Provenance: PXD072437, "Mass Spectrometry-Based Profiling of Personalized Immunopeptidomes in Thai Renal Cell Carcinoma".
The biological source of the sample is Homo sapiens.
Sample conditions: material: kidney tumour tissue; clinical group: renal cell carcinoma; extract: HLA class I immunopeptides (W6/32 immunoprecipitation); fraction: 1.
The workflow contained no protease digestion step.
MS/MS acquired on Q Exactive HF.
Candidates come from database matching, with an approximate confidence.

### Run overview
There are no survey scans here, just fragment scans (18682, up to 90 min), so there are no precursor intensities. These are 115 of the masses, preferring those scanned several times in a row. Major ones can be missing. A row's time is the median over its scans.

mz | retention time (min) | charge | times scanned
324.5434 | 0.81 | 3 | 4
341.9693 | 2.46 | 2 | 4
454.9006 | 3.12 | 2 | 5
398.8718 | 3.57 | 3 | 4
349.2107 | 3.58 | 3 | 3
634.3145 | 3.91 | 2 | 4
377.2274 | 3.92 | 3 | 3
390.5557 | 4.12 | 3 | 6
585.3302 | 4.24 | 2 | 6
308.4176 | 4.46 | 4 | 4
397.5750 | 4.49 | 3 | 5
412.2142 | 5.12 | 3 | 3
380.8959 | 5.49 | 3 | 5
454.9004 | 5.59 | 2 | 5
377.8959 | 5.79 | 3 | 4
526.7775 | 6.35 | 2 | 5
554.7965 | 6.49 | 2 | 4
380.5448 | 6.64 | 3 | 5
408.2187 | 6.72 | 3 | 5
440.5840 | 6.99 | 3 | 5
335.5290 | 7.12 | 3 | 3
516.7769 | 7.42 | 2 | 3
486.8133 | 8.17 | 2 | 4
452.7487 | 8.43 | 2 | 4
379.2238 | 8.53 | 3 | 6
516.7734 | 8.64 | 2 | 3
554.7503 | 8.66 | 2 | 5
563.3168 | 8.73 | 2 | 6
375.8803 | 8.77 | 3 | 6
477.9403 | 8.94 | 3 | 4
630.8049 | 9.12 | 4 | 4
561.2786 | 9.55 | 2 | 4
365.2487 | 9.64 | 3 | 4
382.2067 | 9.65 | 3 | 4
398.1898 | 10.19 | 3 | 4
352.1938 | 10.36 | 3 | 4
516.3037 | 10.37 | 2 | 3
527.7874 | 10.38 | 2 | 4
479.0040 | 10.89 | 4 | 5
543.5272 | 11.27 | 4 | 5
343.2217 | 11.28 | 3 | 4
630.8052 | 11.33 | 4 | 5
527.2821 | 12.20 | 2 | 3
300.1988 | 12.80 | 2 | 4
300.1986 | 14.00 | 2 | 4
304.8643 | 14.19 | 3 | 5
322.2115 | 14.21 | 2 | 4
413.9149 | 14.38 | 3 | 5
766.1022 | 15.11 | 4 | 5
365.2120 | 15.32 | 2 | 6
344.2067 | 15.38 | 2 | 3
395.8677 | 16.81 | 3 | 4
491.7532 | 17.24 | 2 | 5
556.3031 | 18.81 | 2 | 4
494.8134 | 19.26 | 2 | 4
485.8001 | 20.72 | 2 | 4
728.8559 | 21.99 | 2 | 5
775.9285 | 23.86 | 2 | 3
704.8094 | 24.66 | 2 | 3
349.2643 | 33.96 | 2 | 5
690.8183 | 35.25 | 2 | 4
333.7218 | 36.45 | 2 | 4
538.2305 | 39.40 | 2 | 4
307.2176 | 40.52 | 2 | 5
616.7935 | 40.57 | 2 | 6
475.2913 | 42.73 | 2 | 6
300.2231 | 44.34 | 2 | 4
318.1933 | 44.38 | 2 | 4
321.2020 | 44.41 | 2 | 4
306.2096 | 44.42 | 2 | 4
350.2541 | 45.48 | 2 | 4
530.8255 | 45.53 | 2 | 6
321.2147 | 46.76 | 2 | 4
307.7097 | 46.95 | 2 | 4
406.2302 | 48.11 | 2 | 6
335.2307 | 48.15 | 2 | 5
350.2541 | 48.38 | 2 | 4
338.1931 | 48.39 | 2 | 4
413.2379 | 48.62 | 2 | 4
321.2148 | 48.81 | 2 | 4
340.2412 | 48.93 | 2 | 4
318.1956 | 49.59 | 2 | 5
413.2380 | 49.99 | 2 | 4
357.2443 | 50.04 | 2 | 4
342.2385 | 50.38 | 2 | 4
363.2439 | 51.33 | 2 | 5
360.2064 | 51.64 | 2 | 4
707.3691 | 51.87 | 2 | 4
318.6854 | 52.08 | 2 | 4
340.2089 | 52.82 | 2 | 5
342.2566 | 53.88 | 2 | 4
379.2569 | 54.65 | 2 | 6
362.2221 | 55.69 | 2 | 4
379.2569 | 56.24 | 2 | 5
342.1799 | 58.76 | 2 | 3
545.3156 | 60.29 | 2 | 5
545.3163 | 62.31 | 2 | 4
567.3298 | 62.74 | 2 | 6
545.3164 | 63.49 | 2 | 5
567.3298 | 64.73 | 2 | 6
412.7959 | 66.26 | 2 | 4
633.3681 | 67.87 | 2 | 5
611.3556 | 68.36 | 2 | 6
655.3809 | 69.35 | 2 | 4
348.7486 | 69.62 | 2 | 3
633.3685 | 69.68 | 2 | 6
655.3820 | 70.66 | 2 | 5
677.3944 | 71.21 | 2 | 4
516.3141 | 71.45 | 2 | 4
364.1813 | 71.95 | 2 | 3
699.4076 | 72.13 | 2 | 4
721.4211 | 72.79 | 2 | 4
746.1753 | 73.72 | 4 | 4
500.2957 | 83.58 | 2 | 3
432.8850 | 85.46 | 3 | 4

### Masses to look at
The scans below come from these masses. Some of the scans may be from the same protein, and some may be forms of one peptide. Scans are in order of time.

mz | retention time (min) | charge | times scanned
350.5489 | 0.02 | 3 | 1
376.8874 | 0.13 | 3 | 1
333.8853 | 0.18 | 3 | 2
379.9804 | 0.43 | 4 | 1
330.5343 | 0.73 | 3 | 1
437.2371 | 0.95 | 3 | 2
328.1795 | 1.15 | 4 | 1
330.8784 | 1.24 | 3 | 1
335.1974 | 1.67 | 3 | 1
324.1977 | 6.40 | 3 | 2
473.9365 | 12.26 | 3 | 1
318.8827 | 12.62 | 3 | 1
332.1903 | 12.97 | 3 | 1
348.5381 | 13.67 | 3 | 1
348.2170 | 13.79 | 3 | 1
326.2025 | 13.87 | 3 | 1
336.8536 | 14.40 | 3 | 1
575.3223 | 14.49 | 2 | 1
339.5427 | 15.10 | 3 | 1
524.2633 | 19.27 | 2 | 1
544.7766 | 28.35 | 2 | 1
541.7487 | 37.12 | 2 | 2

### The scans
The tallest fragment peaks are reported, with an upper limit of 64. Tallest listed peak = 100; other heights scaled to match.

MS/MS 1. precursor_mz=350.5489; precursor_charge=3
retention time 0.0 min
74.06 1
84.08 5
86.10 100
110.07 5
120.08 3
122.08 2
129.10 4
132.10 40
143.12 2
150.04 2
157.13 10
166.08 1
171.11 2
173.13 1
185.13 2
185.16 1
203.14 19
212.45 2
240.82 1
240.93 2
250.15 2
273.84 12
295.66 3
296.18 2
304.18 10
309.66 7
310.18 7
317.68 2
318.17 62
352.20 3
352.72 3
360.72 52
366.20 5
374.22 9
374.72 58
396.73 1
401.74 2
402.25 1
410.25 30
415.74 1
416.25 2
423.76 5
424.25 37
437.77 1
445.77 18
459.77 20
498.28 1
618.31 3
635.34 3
Shortlist:
  RRQGHIVAI [99%]
Peak assignments: [(132.10, "y1"), (203.14, "y2"), (498.28, "b4"), (635.34, "b5"), (318.17, "b5^2"), (374.72, "b6^2"), (424.25, "b7^2"), (459.77, "b8^2"), (185.13, "y2-H2O"), (296.18, "b2-NH3"), (618.31, "b5-NH3"), (309.66, "b5-NH3^2"), (366.20, "b6-NH3^2"), (415.74, "b7-NH3^2"), (143.12, "int VA-CO"), (171.11, "int VA"), (86.10, "imm L/I"), (110.07, "imm H")]

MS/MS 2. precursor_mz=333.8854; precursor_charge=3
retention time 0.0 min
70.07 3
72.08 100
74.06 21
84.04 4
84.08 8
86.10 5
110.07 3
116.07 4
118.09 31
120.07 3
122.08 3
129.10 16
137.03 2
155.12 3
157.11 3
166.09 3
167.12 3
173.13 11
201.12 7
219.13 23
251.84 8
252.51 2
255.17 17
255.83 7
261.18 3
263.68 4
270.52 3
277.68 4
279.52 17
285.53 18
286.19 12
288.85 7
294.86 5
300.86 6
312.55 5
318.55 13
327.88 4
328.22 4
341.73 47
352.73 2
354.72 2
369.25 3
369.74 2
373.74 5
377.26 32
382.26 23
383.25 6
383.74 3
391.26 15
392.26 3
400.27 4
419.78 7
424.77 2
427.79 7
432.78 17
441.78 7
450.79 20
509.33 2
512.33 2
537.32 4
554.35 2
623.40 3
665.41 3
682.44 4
Shortlist:
  RRAGIKVTV [98%]
Peak assignments: [(118.09, "y1"), (219.13, "y2"), (157.11, "b2^2"), (554.35, "b5"), (277.68, "b5^2"), (682.44, "b6"), (341.73, "b6^2"), (391.26, "b7^2"), (441.78, "b8^2"), (201.12, "y2-H2O"), (537.32, "b5-NH3"), (665.41, "b6-NH3"), (382.26, "b7-H2O^2"), (432.78, "b8-H2O^2"), (327.88, "parent-H2O^3"), (72.08, "imm V"), (74.06, "imm T"), (84.08, "imm K-NH3"), (86.10, "imm L/I"), (328.22, "parent-H2O^3 iso1")]

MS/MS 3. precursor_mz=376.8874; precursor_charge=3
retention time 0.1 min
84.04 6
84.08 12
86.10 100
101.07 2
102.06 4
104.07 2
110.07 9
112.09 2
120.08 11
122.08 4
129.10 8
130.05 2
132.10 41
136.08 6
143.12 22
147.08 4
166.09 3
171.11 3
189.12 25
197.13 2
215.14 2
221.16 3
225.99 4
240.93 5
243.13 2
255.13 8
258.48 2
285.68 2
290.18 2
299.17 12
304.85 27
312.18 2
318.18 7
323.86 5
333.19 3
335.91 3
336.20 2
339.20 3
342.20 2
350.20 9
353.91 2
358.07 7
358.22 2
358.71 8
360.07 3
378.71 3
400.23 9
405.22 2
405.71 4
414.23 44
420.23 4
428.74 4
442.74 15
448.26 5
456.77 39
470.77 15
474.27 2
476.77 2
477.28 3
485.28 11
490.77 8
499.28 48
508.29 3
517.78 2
Shortlist:
  RRKEEQIGL [99%]
Peak assignments: [(132.10, "y1"), (189.12, "y2"), (221.16, "b3^2"), (285.68, "b4^2"), (350.20, "b5^2"), (414.23, "b6^2"), (470.77, "b7^2"), (499.28, "b8^2"), (171.11, "y2-H2O"), (405.22, "b6-H2O^2"), (405.71, "b6-NH3^2"), (490.77, "b8-NH3^2"), (84.04, "imm E-H2O"), (84.08, "imm K-NH3"), (86.10, "imm L/I"), (101.07, "imm Q"), (102.06, "imm E"), (112.09, "imm R-NH3")]

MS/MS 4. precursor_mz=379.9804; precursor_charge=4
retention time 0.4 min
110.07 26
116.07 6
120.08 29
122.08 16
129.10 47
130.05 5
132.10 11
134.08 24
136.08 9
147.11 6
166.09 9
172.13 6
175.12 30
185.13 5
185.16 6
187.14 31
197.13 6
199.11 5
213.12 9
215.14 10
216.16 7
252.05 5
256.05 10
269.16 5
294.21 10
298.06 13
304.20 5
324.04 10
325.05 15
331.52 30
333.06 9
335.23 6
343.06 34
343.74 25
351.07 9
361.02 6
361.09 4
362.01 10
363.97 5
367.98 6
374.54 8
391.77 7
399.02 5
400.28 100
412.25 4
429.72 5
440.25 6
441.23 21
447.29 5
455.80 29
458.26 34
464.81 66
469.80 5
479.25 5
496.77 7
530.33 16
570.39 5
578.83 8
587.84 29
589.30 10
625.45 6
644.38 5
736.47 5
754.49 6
Shortlist:
  KTIDMELVKRKR [99%]
Peak assignments: [(175.12, "y1"), (294.21, "y4^2"), (343.74, "y5^2"), (400.28, "y6^2"), (464.81, "y7^2"), (530.33, "y8^2"), (587.84, "y9^2"), (644.38, "y10^2"), (458.26, "b4"), (589.30, "b5"), (335.23, "y5-NH3^2"), (391.77, "y6-NH3^2"), (455.80, "y7-H2O^2"), (578.83, "y9-H2O^2"), (213.12, "b2-NH3"), (440.25, "b4-H2O"), (441.23, "b4-NH3"), (187.14, "int TI-CO"), (197.13, "int TI-H2O"), (215.14, "int TI")]

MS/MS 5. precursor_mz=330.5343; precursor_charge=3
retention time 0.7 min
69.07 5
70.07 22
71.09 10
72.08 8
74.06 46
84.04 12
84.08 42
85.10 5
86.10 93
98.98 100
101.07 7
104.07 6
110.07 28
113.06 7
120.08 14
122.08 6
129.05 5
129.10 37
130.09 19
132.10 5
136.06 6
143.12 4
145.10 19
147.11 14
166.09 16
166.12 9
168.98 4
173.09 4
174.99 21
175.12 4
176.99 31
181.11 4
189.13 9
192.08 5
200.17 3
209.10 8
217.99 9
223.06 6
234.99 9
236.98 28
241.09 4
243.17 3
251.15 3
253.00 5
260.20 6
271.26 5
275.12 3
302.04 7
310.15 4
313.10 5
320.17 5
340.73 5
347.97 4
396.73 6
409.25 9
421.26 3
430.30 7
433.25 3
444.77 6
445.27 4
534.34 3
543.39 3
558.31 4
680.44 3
Shortlist:
  TAHHLGLLK [99%]
Peak assignments: [(147.11, "y1"), (74.06, "y1^2"), (260.20, "y2"), (430.30, "y4"), (543.39, "y5"), (680.44, "y6"), (340.73, "y6^2"), (409.25, "y7^2"), (444.77, "y8^2"), (173.09, "b2"), (310.15, "b3"), (129.10, "y1-H2O"), (130.09, "y1-NH3"), (243.17, "y2-NH3"), (145.10, "a2"), (421.26, "int HLGL"), (84.08, "imm K-NH3"), (86.10, "imm L/I"), (110.07, "imm H")]

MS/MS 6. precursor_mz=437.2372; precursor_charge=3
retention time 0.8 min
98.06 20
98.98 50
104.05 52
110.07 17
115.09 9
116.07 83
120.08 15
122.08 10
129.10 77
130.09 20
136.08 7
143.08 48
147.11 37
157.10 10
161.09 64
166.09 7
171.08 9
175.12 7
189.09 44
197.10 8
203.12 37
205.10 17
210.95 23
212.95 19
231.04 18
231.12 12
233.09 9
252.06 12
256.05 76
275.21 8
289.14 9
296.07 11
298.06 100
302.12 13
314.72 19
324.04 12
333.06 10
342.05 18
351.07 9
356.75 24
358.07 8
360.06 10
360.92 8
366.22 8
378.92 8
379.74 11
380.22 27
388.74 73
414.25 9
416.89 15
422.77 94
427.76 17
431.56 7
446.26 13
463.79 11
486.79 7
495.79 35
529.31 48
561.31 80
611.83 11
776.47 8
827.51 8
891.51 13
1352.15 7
Shortlist:
  STMVDVRVM(ox)KK [99%]
Peak assignments: [(147.11, "y1"), (275.21, "y2"), (776.47, "y6"), (388.74, "y6^2"), (891.51, "y7"), (446.26, "y7^2"), (495.79, "y8^2"), (561.31, "y9^2"), (611.83, "y10^2"), (189.09, "b2"), (129.10, "y1-H2O"), (130.09, "y1-NH3"), (356.75, "y6-CH4SO^2"), (827.51, "y7-CH4SO"), (463.79, "y8-CH4SO^2"), (486.79, "y8-H2O^2"), (529.31, "y9-CH4SO^2"), (171.08, "b2-H2O"), (302.12, "b3-H2O"), (161.09, "a2"), (431.56, "parent-NH3^3"), (104.05, "imm M")]

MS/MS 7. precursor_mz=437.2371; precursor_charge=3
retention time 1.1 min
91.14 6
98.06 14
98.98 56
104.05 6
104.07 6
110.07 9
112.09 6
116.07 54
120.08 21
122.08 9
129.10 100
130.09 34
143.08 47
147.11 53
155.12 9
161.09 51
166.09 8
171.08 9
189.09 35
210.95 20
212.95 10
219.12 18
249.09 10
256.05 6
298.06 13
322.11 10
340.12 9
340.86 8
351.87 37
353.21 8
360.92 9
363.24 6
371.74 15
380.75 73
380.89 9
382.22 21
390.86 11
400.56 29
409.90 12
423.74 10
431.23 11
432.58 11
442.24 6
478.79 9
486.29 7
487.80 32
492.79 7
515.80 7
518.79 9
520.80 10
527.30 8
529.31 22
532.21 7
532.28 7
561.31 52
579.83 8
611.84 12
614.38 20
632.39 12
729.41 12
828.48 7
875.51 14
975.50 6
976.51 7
Same precursor as scan 6 and at about the same time. A modification may sit on another residue here, which would move the fragments between the two sites. The peaks in common include that scan's b2, y1, y9^2 and y10^2.
Shortlist:
  STM(ox)VDVRVMKK [99%]
Peak assignments: [(147.11, "y1"), (380.75, "y6^2"), (875.51, "y7"), (487.80, "y8^2"), (561.31, "y9^2"), (611.84, "y10^2"), (189.09, "b2"), (129.10, "y1-H2O"), (130.09, "y1-NH3"), (478.79, "y8-H2O^2"), (529.31, "y9-CH4SO^2"), (171.08, "b2-H2O"), (532.21, "b5-H2O"), (161.09, "a2"), (431.23, "parent-H2O^3"), (104.05, "imm M"), (112.09, "imm R-NH3")]

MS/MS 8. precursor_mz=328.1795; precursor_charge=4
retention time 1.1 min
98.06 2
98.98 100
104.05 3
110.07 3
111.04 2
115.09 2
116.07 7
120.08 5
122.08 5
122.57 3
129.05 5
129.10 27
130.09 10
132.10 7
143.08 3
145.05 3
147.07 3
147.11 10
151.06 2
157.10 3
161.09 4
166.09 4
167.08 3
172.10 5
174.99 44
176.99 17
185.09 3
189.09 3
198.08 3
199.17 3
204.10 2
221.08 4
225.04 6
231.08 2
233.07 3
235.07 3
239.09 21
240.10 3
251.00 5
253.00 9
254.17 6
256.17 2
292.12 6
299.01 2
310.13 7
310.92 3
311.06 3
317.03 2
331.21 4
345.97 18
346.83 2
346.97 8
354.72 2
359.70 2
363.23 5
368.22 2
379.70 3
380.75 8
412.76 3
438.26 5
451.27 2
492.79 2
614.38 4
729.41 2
Same neutral mass as scan 7, at another charge and at about the same time. Shared peaks include that scan's b2, y1 and y6^2.
Shortlist:
  STM(ox)VDVRVMKK [90%]
Peak assignments: [(147.11, "y1"), (331.21, "y5^2"), (380.75, "y6^2"), (254.17, "y6^3"), (438.26, "y7^2"), (189.09, "b2"), (129.10, "y1-H2O"), (130.09, "y1-NH3"), (161.09, "a2"), (104.05, "imm M")]

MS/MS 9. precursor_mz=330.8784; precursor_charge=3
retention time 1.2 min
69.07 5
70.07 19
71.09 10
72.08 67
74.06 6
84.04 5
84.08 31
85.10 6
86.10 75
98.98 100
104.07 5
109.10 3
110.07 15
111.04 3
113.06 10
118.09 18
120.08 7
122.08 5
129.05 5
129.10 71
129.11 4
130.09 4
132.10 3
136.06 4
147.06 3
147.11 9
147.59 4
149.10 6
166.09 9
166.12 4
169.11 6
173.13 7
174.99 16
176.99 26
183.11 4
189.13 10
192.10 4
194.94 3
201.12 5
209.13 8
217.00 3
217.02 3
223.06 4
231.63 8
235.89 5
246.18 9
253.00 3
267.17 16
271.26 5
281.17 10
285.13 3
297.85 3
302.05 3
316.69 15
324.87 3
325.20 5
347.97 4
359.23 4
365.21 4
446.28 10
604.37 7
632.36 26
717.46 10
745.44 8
Shortlist:
  HRAPVAIKV [95%]
Peak assignments: [(118.09, "y1"), (246.18, "y2"), (147.59, "b2^2"), (365.21, "b3"), (183.11, "b3^2"), (231.63, "b4^2"), (281.17, "b5^2"), (632.36, "b6"), (316.69, "b6^2"), (745.44, "b7"), (604.37, "a6"), (717.46, "a7"), (324.87, "parent-H2O^3"), (325.20, "parent-NH3^3"), (70.07, "imm P"), (72.08, "imm V"), (84.08, "imm K-NH3"), (86.10, "imm L/I"), (110.07, "imm H"), (129.11, "imm R")]

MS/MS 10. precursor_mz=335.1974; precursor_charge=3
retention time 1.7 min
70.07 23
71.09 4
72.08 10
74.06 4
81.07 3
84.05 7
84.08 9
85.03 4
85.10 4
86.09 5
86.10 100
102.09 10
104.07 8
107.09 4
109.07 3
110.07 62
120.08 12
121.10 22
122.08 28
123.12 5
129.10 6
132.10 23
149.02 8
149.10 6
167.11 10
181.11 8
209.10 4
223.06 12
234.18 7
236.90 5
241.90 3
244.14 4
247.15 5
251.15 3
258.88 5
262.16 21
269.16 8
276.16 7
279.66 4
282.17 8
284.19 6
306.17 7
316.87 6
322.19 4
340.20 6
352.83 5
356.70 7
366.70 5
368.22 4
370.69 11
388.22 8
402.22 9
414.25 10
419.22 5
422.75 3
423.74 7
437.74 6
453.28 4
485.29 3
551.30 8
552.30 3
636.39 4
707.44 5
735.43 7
Shortlist:
  SRIGHIAHL [99%]
Peak assignments: [(132.10, "y1"), (269.16, "y2"), (340.20, "y3"), (453.28, "y4"), (244.14, "b2"), (414.25, "b4"), (551.30, "b5"), (276.16, "b5^2"), (735.43, "b7"), (368.22, "b7^2"), (251.15, "y2-H2O"), (322.19, "y3-H2O"), (86.10, "imm L/I"), (110.07, "imm H")]

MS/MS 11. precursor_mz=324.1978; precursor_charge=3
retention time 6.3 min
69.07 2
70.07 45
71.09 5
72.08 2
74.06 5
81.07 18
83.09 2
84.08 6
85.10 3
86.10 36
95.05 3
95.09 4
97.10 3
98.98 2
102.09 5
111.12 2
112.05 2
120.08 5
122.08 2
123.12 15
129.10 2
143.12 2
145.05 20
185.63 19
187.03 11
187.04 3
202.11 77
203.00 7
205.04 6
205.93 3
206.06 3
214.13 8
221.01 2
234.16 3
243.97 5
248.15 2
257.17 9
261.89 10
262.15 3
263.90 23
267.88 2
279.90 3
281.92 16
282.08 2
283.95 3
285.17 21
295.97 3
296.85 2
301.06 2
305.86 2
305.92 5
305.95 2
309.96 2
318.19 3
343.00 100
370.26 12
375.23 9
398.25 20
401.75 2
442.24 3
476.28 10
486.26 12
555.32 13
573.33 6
Shortlist:
  GRALPTSRL [99%]
Peak assignments: [(375.23, "y3"), (476.28, "y4"), (573.33, "y5"), (214.13, "b2"), (285.17, "b3"), (398.25, "b4"), (248.15, "b5^2"), (555.32, "y5-H2O"), (257.17, "a3"), (370.26, "a4"), (318.19, "parent-H2O^3"), (442.24, "int PTSR"), (70.07, "imm P"), (74.06, "imm T"), (86.10, "imm L/I")]

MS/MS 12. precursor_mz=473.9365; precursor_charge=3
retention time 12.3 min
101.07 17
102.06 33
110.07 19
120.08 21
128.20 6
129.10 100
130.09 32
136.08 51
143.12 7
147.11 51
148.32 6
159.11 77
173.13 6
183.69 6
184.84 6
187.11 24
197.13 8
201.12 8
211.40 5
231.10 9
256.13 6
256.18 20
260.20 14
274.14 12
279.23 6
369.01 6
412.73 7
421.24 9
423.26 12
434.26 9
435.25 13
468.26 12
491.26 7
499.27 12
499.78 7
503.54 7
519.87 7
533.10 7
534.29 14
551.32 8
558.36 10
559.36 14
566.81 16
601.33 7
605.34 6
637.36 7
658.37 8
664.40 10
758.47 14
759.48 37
Shortlist:
  RVKENELQYLK [99%]
Peak assignments: [(147.11, "y1"), (260.20, "y2"), (423.26, "y3"), (551.32, "y4"), (664.40, "y5"), (256.18, "b2"), (435.25, "b7^2"), (499.27, "b8^2"), (637.36, "b10^2"), (129.10, "y1-H2O"), (130.09, "y1-NH3"), (534.29, "y4-NH3"), (120.08, "b2-NH3^2"), (468.26, "parent-NH3^3"), (101.07, "imm Q"), (102.06, "imm E"), (136.08, "imm Y")]

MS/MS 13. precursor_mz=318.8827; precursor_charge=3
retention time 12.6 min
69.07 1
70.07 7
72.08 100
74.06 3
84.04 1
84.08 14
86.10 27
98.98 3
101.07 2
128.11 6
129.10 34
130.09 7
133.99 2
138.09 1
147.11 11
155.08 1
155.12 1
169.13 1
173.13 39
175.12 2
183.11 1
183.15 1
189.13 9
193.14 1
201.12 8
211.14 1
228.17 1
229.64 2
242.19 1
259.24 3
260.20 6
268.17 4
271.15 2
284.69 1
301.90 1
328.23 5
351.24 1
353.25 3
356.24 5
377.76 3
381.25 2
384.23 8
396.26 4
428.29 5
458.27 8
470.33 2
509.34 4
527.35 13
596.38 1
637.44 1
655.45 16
Shortlist:
  VTVKGPILK [99%]
Peak assignments: [(147.11, "y1"), (74.06, "y1^2"), (260.20, "y2"), (470.33, "y4"), (527.35, "y5"), (655.45, "y6"), (328.23, "y6^2"), (377.76, "y7^2"), (201.12, "b2"), (428.29, "b4"), (129.10, "y1-H2O"), (130.09, "y1-NH3"), (242.19, "y2-H2O"), (183.11, "b2-H2O"), (173.13, "a2"), (155.08, "int GP"), (183.15, "int PI-CO"), (211.14, "int PI"), (228.17, "int VK"), (268.17, "int GPI"), (381.25, "int GPIL"), (396.26, "int KGPI"), (70.07, "imm P"), (72.08, "imm V"), (84.08, "imm K-NH3"), (86.10, "imm L/I")]

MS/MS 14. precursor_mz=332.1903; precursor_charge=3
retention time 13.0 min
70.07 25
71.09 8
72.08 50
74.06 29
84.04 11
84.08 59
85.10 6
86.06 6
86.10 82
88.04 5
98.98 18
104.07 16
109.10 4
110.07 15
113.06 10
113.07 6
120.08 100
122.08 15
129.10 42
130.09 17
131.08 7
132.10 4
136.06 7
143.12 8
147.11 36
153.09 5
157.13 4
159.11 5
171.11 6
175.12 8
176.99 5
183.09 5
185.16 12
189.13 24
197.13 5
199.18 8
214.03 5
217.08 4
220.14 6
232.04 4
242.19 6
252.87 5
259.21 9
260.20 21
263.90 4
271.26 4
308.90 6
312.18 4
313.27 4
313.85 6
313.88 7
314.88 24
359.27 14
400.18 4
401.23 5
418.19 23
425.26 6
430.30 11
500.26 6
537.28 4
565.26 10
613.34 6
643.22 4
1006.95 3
Shortlist:
  KSSDFAVLK [99%]
Peak assignments: [(147.11, "y1"), (74.06, "y1^2"), (260.20, "y2"), (359.27, "y3"), (430.30, "y4"), (418.19, "b4"), (565.26, "b5"), (129.10, "y1-H2O"), (130.09, "y1-NH3"), (242.19, "y2-H2O"), (400.18, "b4-H2O"), (143.12, "int AV-CO"), (171.11, "int AV"), (72.08, "imm V"), (84.08, "imm K-NH3"), (86.10, "imm L/I"), (88.04, "imm D"), (120.08, "imm F")]

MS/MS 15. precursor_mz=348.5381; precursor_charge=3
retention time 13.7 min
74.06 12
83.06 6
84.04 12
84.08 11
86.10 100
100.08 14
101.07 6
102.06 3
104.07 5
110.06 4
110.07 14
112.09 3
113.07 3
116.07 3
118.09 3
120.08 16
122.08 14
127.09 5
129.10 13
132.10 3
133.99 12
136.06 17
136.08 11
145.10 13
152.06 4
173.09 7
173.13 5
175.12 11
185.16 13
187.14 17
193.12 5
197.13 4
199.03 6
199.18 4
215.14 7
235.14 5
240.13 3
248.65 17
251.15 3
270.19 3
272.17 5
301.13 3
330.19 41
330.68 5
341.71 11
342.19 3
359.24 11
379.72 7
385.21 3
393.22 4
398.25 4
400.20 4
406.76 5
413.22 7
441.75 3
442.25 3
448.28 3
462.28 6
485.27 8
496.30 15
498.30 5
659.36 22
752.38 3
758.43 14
Shortlist:
  ATIVYHLAR [99%]
Peak assignments: [(175.12, "y1"), (359.24, "y3"), (496.30, "y4"), (248.65, "y4^2"), (659.36, "y5"), (758.43, "y6"), (379.72, "y6^2"), (173.09, "b2"), (145.10, "a2"), (187.14, "int TI-CO"), (197.13, "int TI-H2O"), (215.14, "int TI"), (251.15, "int HL"), (301.13, "int YH"), (400.20, "int VYH"), (74.06, "imm T"), (86.10, "imm L/I"), (110.07, "imm H"), (112.09, "imm R-NH3"), (136.08, "imm Y")]

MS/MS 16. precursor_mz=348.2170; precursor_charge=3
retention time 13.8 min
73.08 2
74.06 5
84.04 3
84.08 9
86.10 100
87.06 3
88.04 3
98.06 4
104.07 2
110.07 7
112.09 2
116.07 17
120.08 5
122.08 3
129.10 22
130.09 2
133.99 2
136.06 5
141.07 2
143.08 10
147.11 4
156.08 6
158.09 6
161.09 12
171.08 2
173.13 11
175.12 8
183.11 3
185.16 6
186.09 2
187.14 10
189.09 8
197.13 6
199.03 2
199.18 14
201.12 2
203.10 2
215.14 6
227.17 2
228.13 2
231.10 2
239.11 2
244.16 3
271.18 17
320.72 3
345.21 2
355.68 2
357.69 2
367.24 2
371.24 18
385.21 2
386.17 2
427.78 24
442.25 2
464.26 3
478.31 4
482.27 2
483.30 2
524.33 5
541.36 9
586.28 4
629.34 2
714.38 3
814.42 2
Shortlist:
  STITVPLRR [99%]
Peak assignments: [(175.12, "y1"), (541.36, "y4"), (271.18, "y4^2"), (320.72, "y5^2"), (371.24, "y6^2"), (427.78, "y7^2"), (478.31, "y8^2"), (189.09, "b2"), (158.09, "y1-NH3"), (524.33, "y4-NH3"), (171.08, "b2-H2O"), (385.21, "b4-H2O"), (161.09, "a2"), (173.13, "int TV-CO"), (183.11, "int TV-H2O"), (187.14, "int TI-CO"), (197.13, "int VP"), (201.12, "int TV"), (215.14, "int TI"), (367.24, "int PLR"), (74.06, "imm T"), (86.10, "imm L/I"), (112.09, "imm R-NH3")]

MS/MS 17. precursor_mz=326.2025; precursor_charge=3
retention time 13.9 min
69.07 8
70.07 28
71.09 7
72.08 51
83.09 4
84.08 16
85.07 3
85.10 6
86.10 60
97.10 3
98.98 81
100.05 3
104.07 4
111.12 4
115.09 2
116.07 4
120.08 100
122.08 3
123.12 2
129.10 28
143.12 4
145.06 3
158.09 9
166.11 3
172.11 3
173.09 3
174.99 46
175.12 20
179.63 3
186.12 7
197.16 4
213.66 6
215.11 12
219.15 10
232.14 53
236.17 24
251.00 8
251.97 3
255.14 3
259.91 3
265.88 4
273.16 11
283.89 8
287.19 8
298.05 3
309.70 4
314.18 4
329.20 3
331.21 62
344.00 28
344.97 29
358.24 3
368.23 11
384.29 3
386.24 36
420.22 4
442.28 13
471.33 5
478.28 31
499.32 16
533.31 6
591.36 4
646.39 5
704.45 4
Shortlist:
  SGKIIFVGR [99%]
Peak assignments: [(175.12, "y1"), (232.14, "y2"), (331.21, "y3"), (166.11, "y3^2"), (478.28, "y4"), (591.36, "y5"), (704.45, "y6"), (145.06, "b2"), (273.16, "b3"), (386.24, "b4"), (499.32, "b5"), (646.39, "b6"), (158.09, "y1-NH3"), (215.11, "y2-NH3"), (314.18, "y3-NH3"), (255.14, "b3-H2O"), (368.23, "b4-H2O"), (358.24, "a4"), (471.33, "a5"), (186.12, "int GK"), (72.08, "imm V"), (84.08, "imm K-NH3"), (86.10, "imm L/I"), (120.08, "imm F")]

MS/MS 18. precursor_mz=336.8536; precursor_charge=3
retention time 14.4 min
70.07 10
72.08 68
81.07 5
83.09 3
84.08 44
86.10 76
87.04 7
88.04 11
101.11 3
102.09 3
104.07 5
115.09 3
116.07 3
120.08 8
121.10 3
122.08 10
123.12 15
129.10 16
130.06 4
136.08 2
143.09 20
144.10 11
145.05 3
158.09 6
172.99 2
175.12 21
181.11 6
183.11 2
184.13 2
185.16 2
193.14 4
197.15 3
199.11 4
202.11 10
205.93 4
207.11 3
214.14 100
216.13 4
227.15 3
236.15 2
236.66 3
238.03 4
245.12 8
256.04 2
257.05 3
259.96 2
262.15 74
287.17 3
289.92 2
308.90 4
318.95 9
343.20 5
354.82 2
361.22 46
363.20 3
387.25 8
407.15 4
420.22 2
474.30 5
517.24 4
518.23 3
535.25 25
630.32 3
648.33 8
Shortlist:
  KSFGDLVSR [99%]
Peak assignments: [(175.12, "y1"), (262.15, "y2"), (361.22, "y3"), (181.11, "y3^2"), (474.30, "y4"), (216.13, "b2"), (363.20, "b3"), (420.22, "b4"), (535.25, "b5"), (648.33, "b6"), (158.09, "y1-NH3"), (245.12, "y2-NH3"), (343.20, "y3-H2O"), (199.11, "b2-NH3"), (517.24, "b5-H2O"), (518.23, "b5-NH3"), (630.32, "b6-H2O"), (101.11, "a1"), (407.15, "int SFGD"), (72.08, "imm V"), (84.08, "imm K-NH3"), (86.10, "imm L/I"), (88.04, "imm D"), (120.08, "imm F")]

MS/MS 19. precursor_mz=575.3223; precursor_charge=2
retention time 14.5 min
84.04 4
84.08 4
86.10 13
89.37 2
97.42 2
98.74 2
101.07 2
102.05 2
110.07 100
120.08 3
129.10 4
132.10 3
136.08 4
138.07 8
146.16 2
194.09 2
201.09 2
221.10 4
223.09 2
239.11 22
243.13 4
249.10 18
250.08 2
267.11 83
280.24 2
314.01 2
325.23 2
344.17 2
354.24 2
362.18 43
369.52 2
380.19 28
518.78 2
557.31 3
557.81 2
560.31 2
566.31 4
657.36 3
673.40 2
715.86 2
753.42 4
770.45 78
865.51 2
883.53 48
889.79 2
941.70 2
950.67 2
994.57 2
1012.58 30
Shortlist:
  HEIPLRNGTL [99%]
Peak assignments: [(132.10, "y1"), (560.31, "y5"), (673.40, "y6"), (770.45, "y7"), (883.53, "y8"), (1012.58, "y9"), (267.11, "b2"), (380.19, "b3"), (753.42, "y7-NH3"), (994.57, "y9-H2O"), (249.10, "b2-H2O"), (362.18, "b3-H2O"), (239.11, "a2"), (566.31, "parent-H2O^2"), (243.13, "int EI"), (84.04, "imm E-H2O"), (86.10, "imm L/I"), (102.05, "imm E"), (110.07, "imm H")]

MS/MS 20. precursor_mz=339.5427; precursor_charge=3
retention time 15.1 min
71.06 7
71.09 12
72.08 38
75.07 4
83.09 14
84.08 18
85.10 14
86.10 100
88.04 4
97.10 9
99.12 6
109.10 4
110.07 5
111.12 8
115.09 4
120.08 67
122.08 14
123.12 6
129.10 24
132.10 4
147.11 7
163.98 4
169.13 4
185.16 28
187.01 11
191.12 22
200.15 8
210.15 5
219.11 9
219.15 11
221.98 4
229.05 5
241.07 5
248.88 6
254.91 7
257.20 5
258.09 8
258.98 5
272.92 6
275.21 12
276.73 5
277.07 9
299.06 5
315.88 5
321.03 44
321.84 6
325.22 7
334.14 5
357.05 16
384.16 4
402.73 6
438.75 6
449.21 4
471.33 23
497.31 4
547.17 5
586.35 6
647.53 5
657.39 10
Shortlist:
  IVFADPVKK [99%]
Peak assignments: [(147.11, "y1"), (275.21, "y2"), (471.33, "y4"), (586.35, "y5"), (657.39, "y6"), (402.73, "y7^2"), (129.10, "y1-H2O"), (257.20, "y2-H2O"), (185.16, "a2"), (191.12, "int FA-CO"), (219.11, "int FA"), (325.22, "int PVK"), (334.14, "int FAD"), (72.08, "imm V"), (84.08, "imm K-NH3"), (86.10, "imm L/I"), (88.04, "imm D"), (120.08, "imm F")]

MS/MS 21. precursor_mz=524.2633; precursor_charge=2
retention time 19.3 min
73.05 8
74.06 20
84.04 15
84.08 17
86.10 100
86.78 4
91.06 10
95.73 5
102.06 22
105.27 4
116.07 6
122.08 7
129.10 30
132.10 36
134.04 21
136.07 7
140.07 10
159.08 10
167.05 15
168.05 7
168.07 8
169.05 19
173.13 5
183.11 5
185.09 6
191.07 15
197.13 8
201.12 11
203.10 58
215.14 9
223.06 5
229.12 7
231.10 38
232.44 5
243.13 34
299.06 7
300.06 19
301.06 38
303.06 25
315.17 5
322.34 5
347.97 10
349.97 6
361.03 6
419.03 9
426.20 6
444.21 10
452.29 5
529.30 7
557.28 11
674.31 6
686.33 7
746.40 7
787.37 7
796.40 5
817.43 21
Shortlist:
  TEADKEIEL [98%]
Peak assignments: [(132.10, "y1"), (746.40, "y6"), (817.43, "y7"), (231.10, "b2"), (674.31, "b6"), (787.37, "b7"), (243.13, "y2-H2O"), (74.06, "a1"), (203.10, "a2"), (315.17, "int ADK"), (444.21, "int EADK"), (84.04, "imm E-H2O"), (84.08, "imm K-NH3"), (86.10, "imm L/I"), (102.06, "imm E")]

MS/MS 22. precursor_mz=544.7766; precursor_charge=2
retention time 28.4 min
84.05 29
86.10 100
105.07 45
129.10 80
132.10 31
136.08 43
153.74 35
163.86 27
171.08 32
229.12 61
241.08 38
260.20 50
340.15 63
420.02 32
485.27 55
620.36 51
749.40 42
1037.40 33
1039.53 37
Shortlist:
  (pyro)-QEVESSSVKL [99%]
Peak assignments: [(132.10, "y1"), (260.20, "y2"), (620.36, "y6"), (749.40, "y7"), (241.08, "b2"), (340.15, "b3"), (84.05, "a1"), (229.12, "int EV"), (86.10, "imm L/I")]

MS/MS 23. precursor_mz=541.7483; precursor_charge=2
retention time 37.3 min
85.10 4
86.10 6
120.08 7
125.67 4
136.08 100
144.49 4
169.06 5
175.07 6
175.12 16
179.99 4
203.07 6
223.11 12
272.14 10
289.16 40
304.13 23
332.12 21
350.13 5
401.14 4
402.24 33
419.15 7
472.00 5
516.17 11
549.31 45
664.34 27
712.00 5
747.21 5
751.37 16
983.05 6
Shortlist:
  (pyro)-QGYSDFINR [99%]
Peak assignments: [(175.12, "y1"), (289.16, "y2"), (402.24, "y3"), (549.31, "y4"), (664.34, "y5"), (751.37, "y6"), (169.06, "b2"), (332.12, "b3"), (419.15, "b4"), (272.14, "y2-NH3"), (401.14, "b4-H2O"), (516.17, "b5-H2O"), (304.13, "a3"), (175.07, "int SD-CO"), (203.07, "int SD"), (350.13, "int SDF"), (86.10, "imm L/I"), (120.08, "imm F"), (136.08, "imm Y")]

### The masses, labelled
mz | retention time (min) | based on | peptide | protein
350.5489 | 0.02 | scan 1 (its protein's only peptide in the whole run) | RRQGHIVAI | DHRS7B (rests on one peptide)
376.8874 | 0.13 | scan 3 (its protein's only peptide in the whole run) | RRKEEQIGL | BCL9L (rests on one peptide)
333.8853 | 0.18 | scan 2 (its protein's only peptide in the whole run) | RRAGIKVTV | PARK7 (rests on one peptide)
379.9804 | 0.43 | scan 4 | KTIDMELVKRKR | TGFB1
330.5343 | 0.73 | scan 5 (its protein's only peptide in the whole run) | TAHHLGLLK | DRG1 (rests on one peptide)
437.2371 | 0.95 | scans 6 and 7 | STMVDVRVM(ox)KK | ATRX
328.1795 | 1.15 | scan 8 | STM(ox)VDVRVMKK | ATRX
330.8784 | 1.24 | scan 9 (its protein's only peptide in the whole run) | HRAPVAIKV | MLKL (rests on one peptide)
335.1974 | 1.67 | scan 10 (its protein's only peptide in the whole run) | SRIGHIAHL | TRMT5 (rests on one peptide)
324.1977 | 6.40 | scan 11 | GRALPTSRL | SREBF2
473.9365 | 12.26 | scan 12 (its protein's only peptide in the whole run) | RVKENELQYLK | TRIOBP (rests on one peptide)
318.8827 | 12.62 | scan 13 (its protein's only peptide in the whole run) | VTVKGPILK | OBSL1 (rests on one peptide)
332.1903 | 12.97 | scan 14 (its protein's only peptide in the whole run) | KSSDFAVLK | TANGO6 (rests on one peptide)
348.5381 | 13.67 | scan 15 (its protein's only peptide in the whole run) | ATIVYHLAR | UPF1 (rests on one peptide)
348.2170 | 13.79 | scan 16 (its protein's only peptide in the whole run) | STITVPLRR | RNF6 (rests on one peptide)
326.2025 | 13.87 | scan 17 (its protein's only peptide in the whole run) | SGKIIFVGR | PABPC4 (rests on one peptide)
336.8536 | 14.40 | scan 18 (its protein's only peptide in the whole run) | KSFGDLVSR | ZNF317 (rests on one peptide)
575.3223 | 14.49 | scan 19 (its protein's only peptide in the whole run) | HEIPLRNGTL | TNS1 (rests on one peptide)
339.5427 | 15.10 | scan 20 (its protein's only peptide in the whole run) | IVFADPVKK | LACC1 (rests on one peptide)
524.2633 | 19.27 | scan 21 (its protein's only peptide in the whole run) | TEADKEIEL | KANK1 (rests on one peptide)
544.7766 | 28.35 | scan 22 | (pyro)-QEVESSSVKL | ATRX
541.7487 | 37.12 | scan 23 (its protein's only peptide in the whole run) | (pyro)-QGYSDFINR | DDX1 (rests on one peptide)

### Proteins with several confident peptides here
- Scans 6, 7, 8 and 22: 2 peptides of Transcriptional regulator ATRX (ATRX, P46100). These scans cover residues 554-563 and 1792-1802 of its 2492 residues.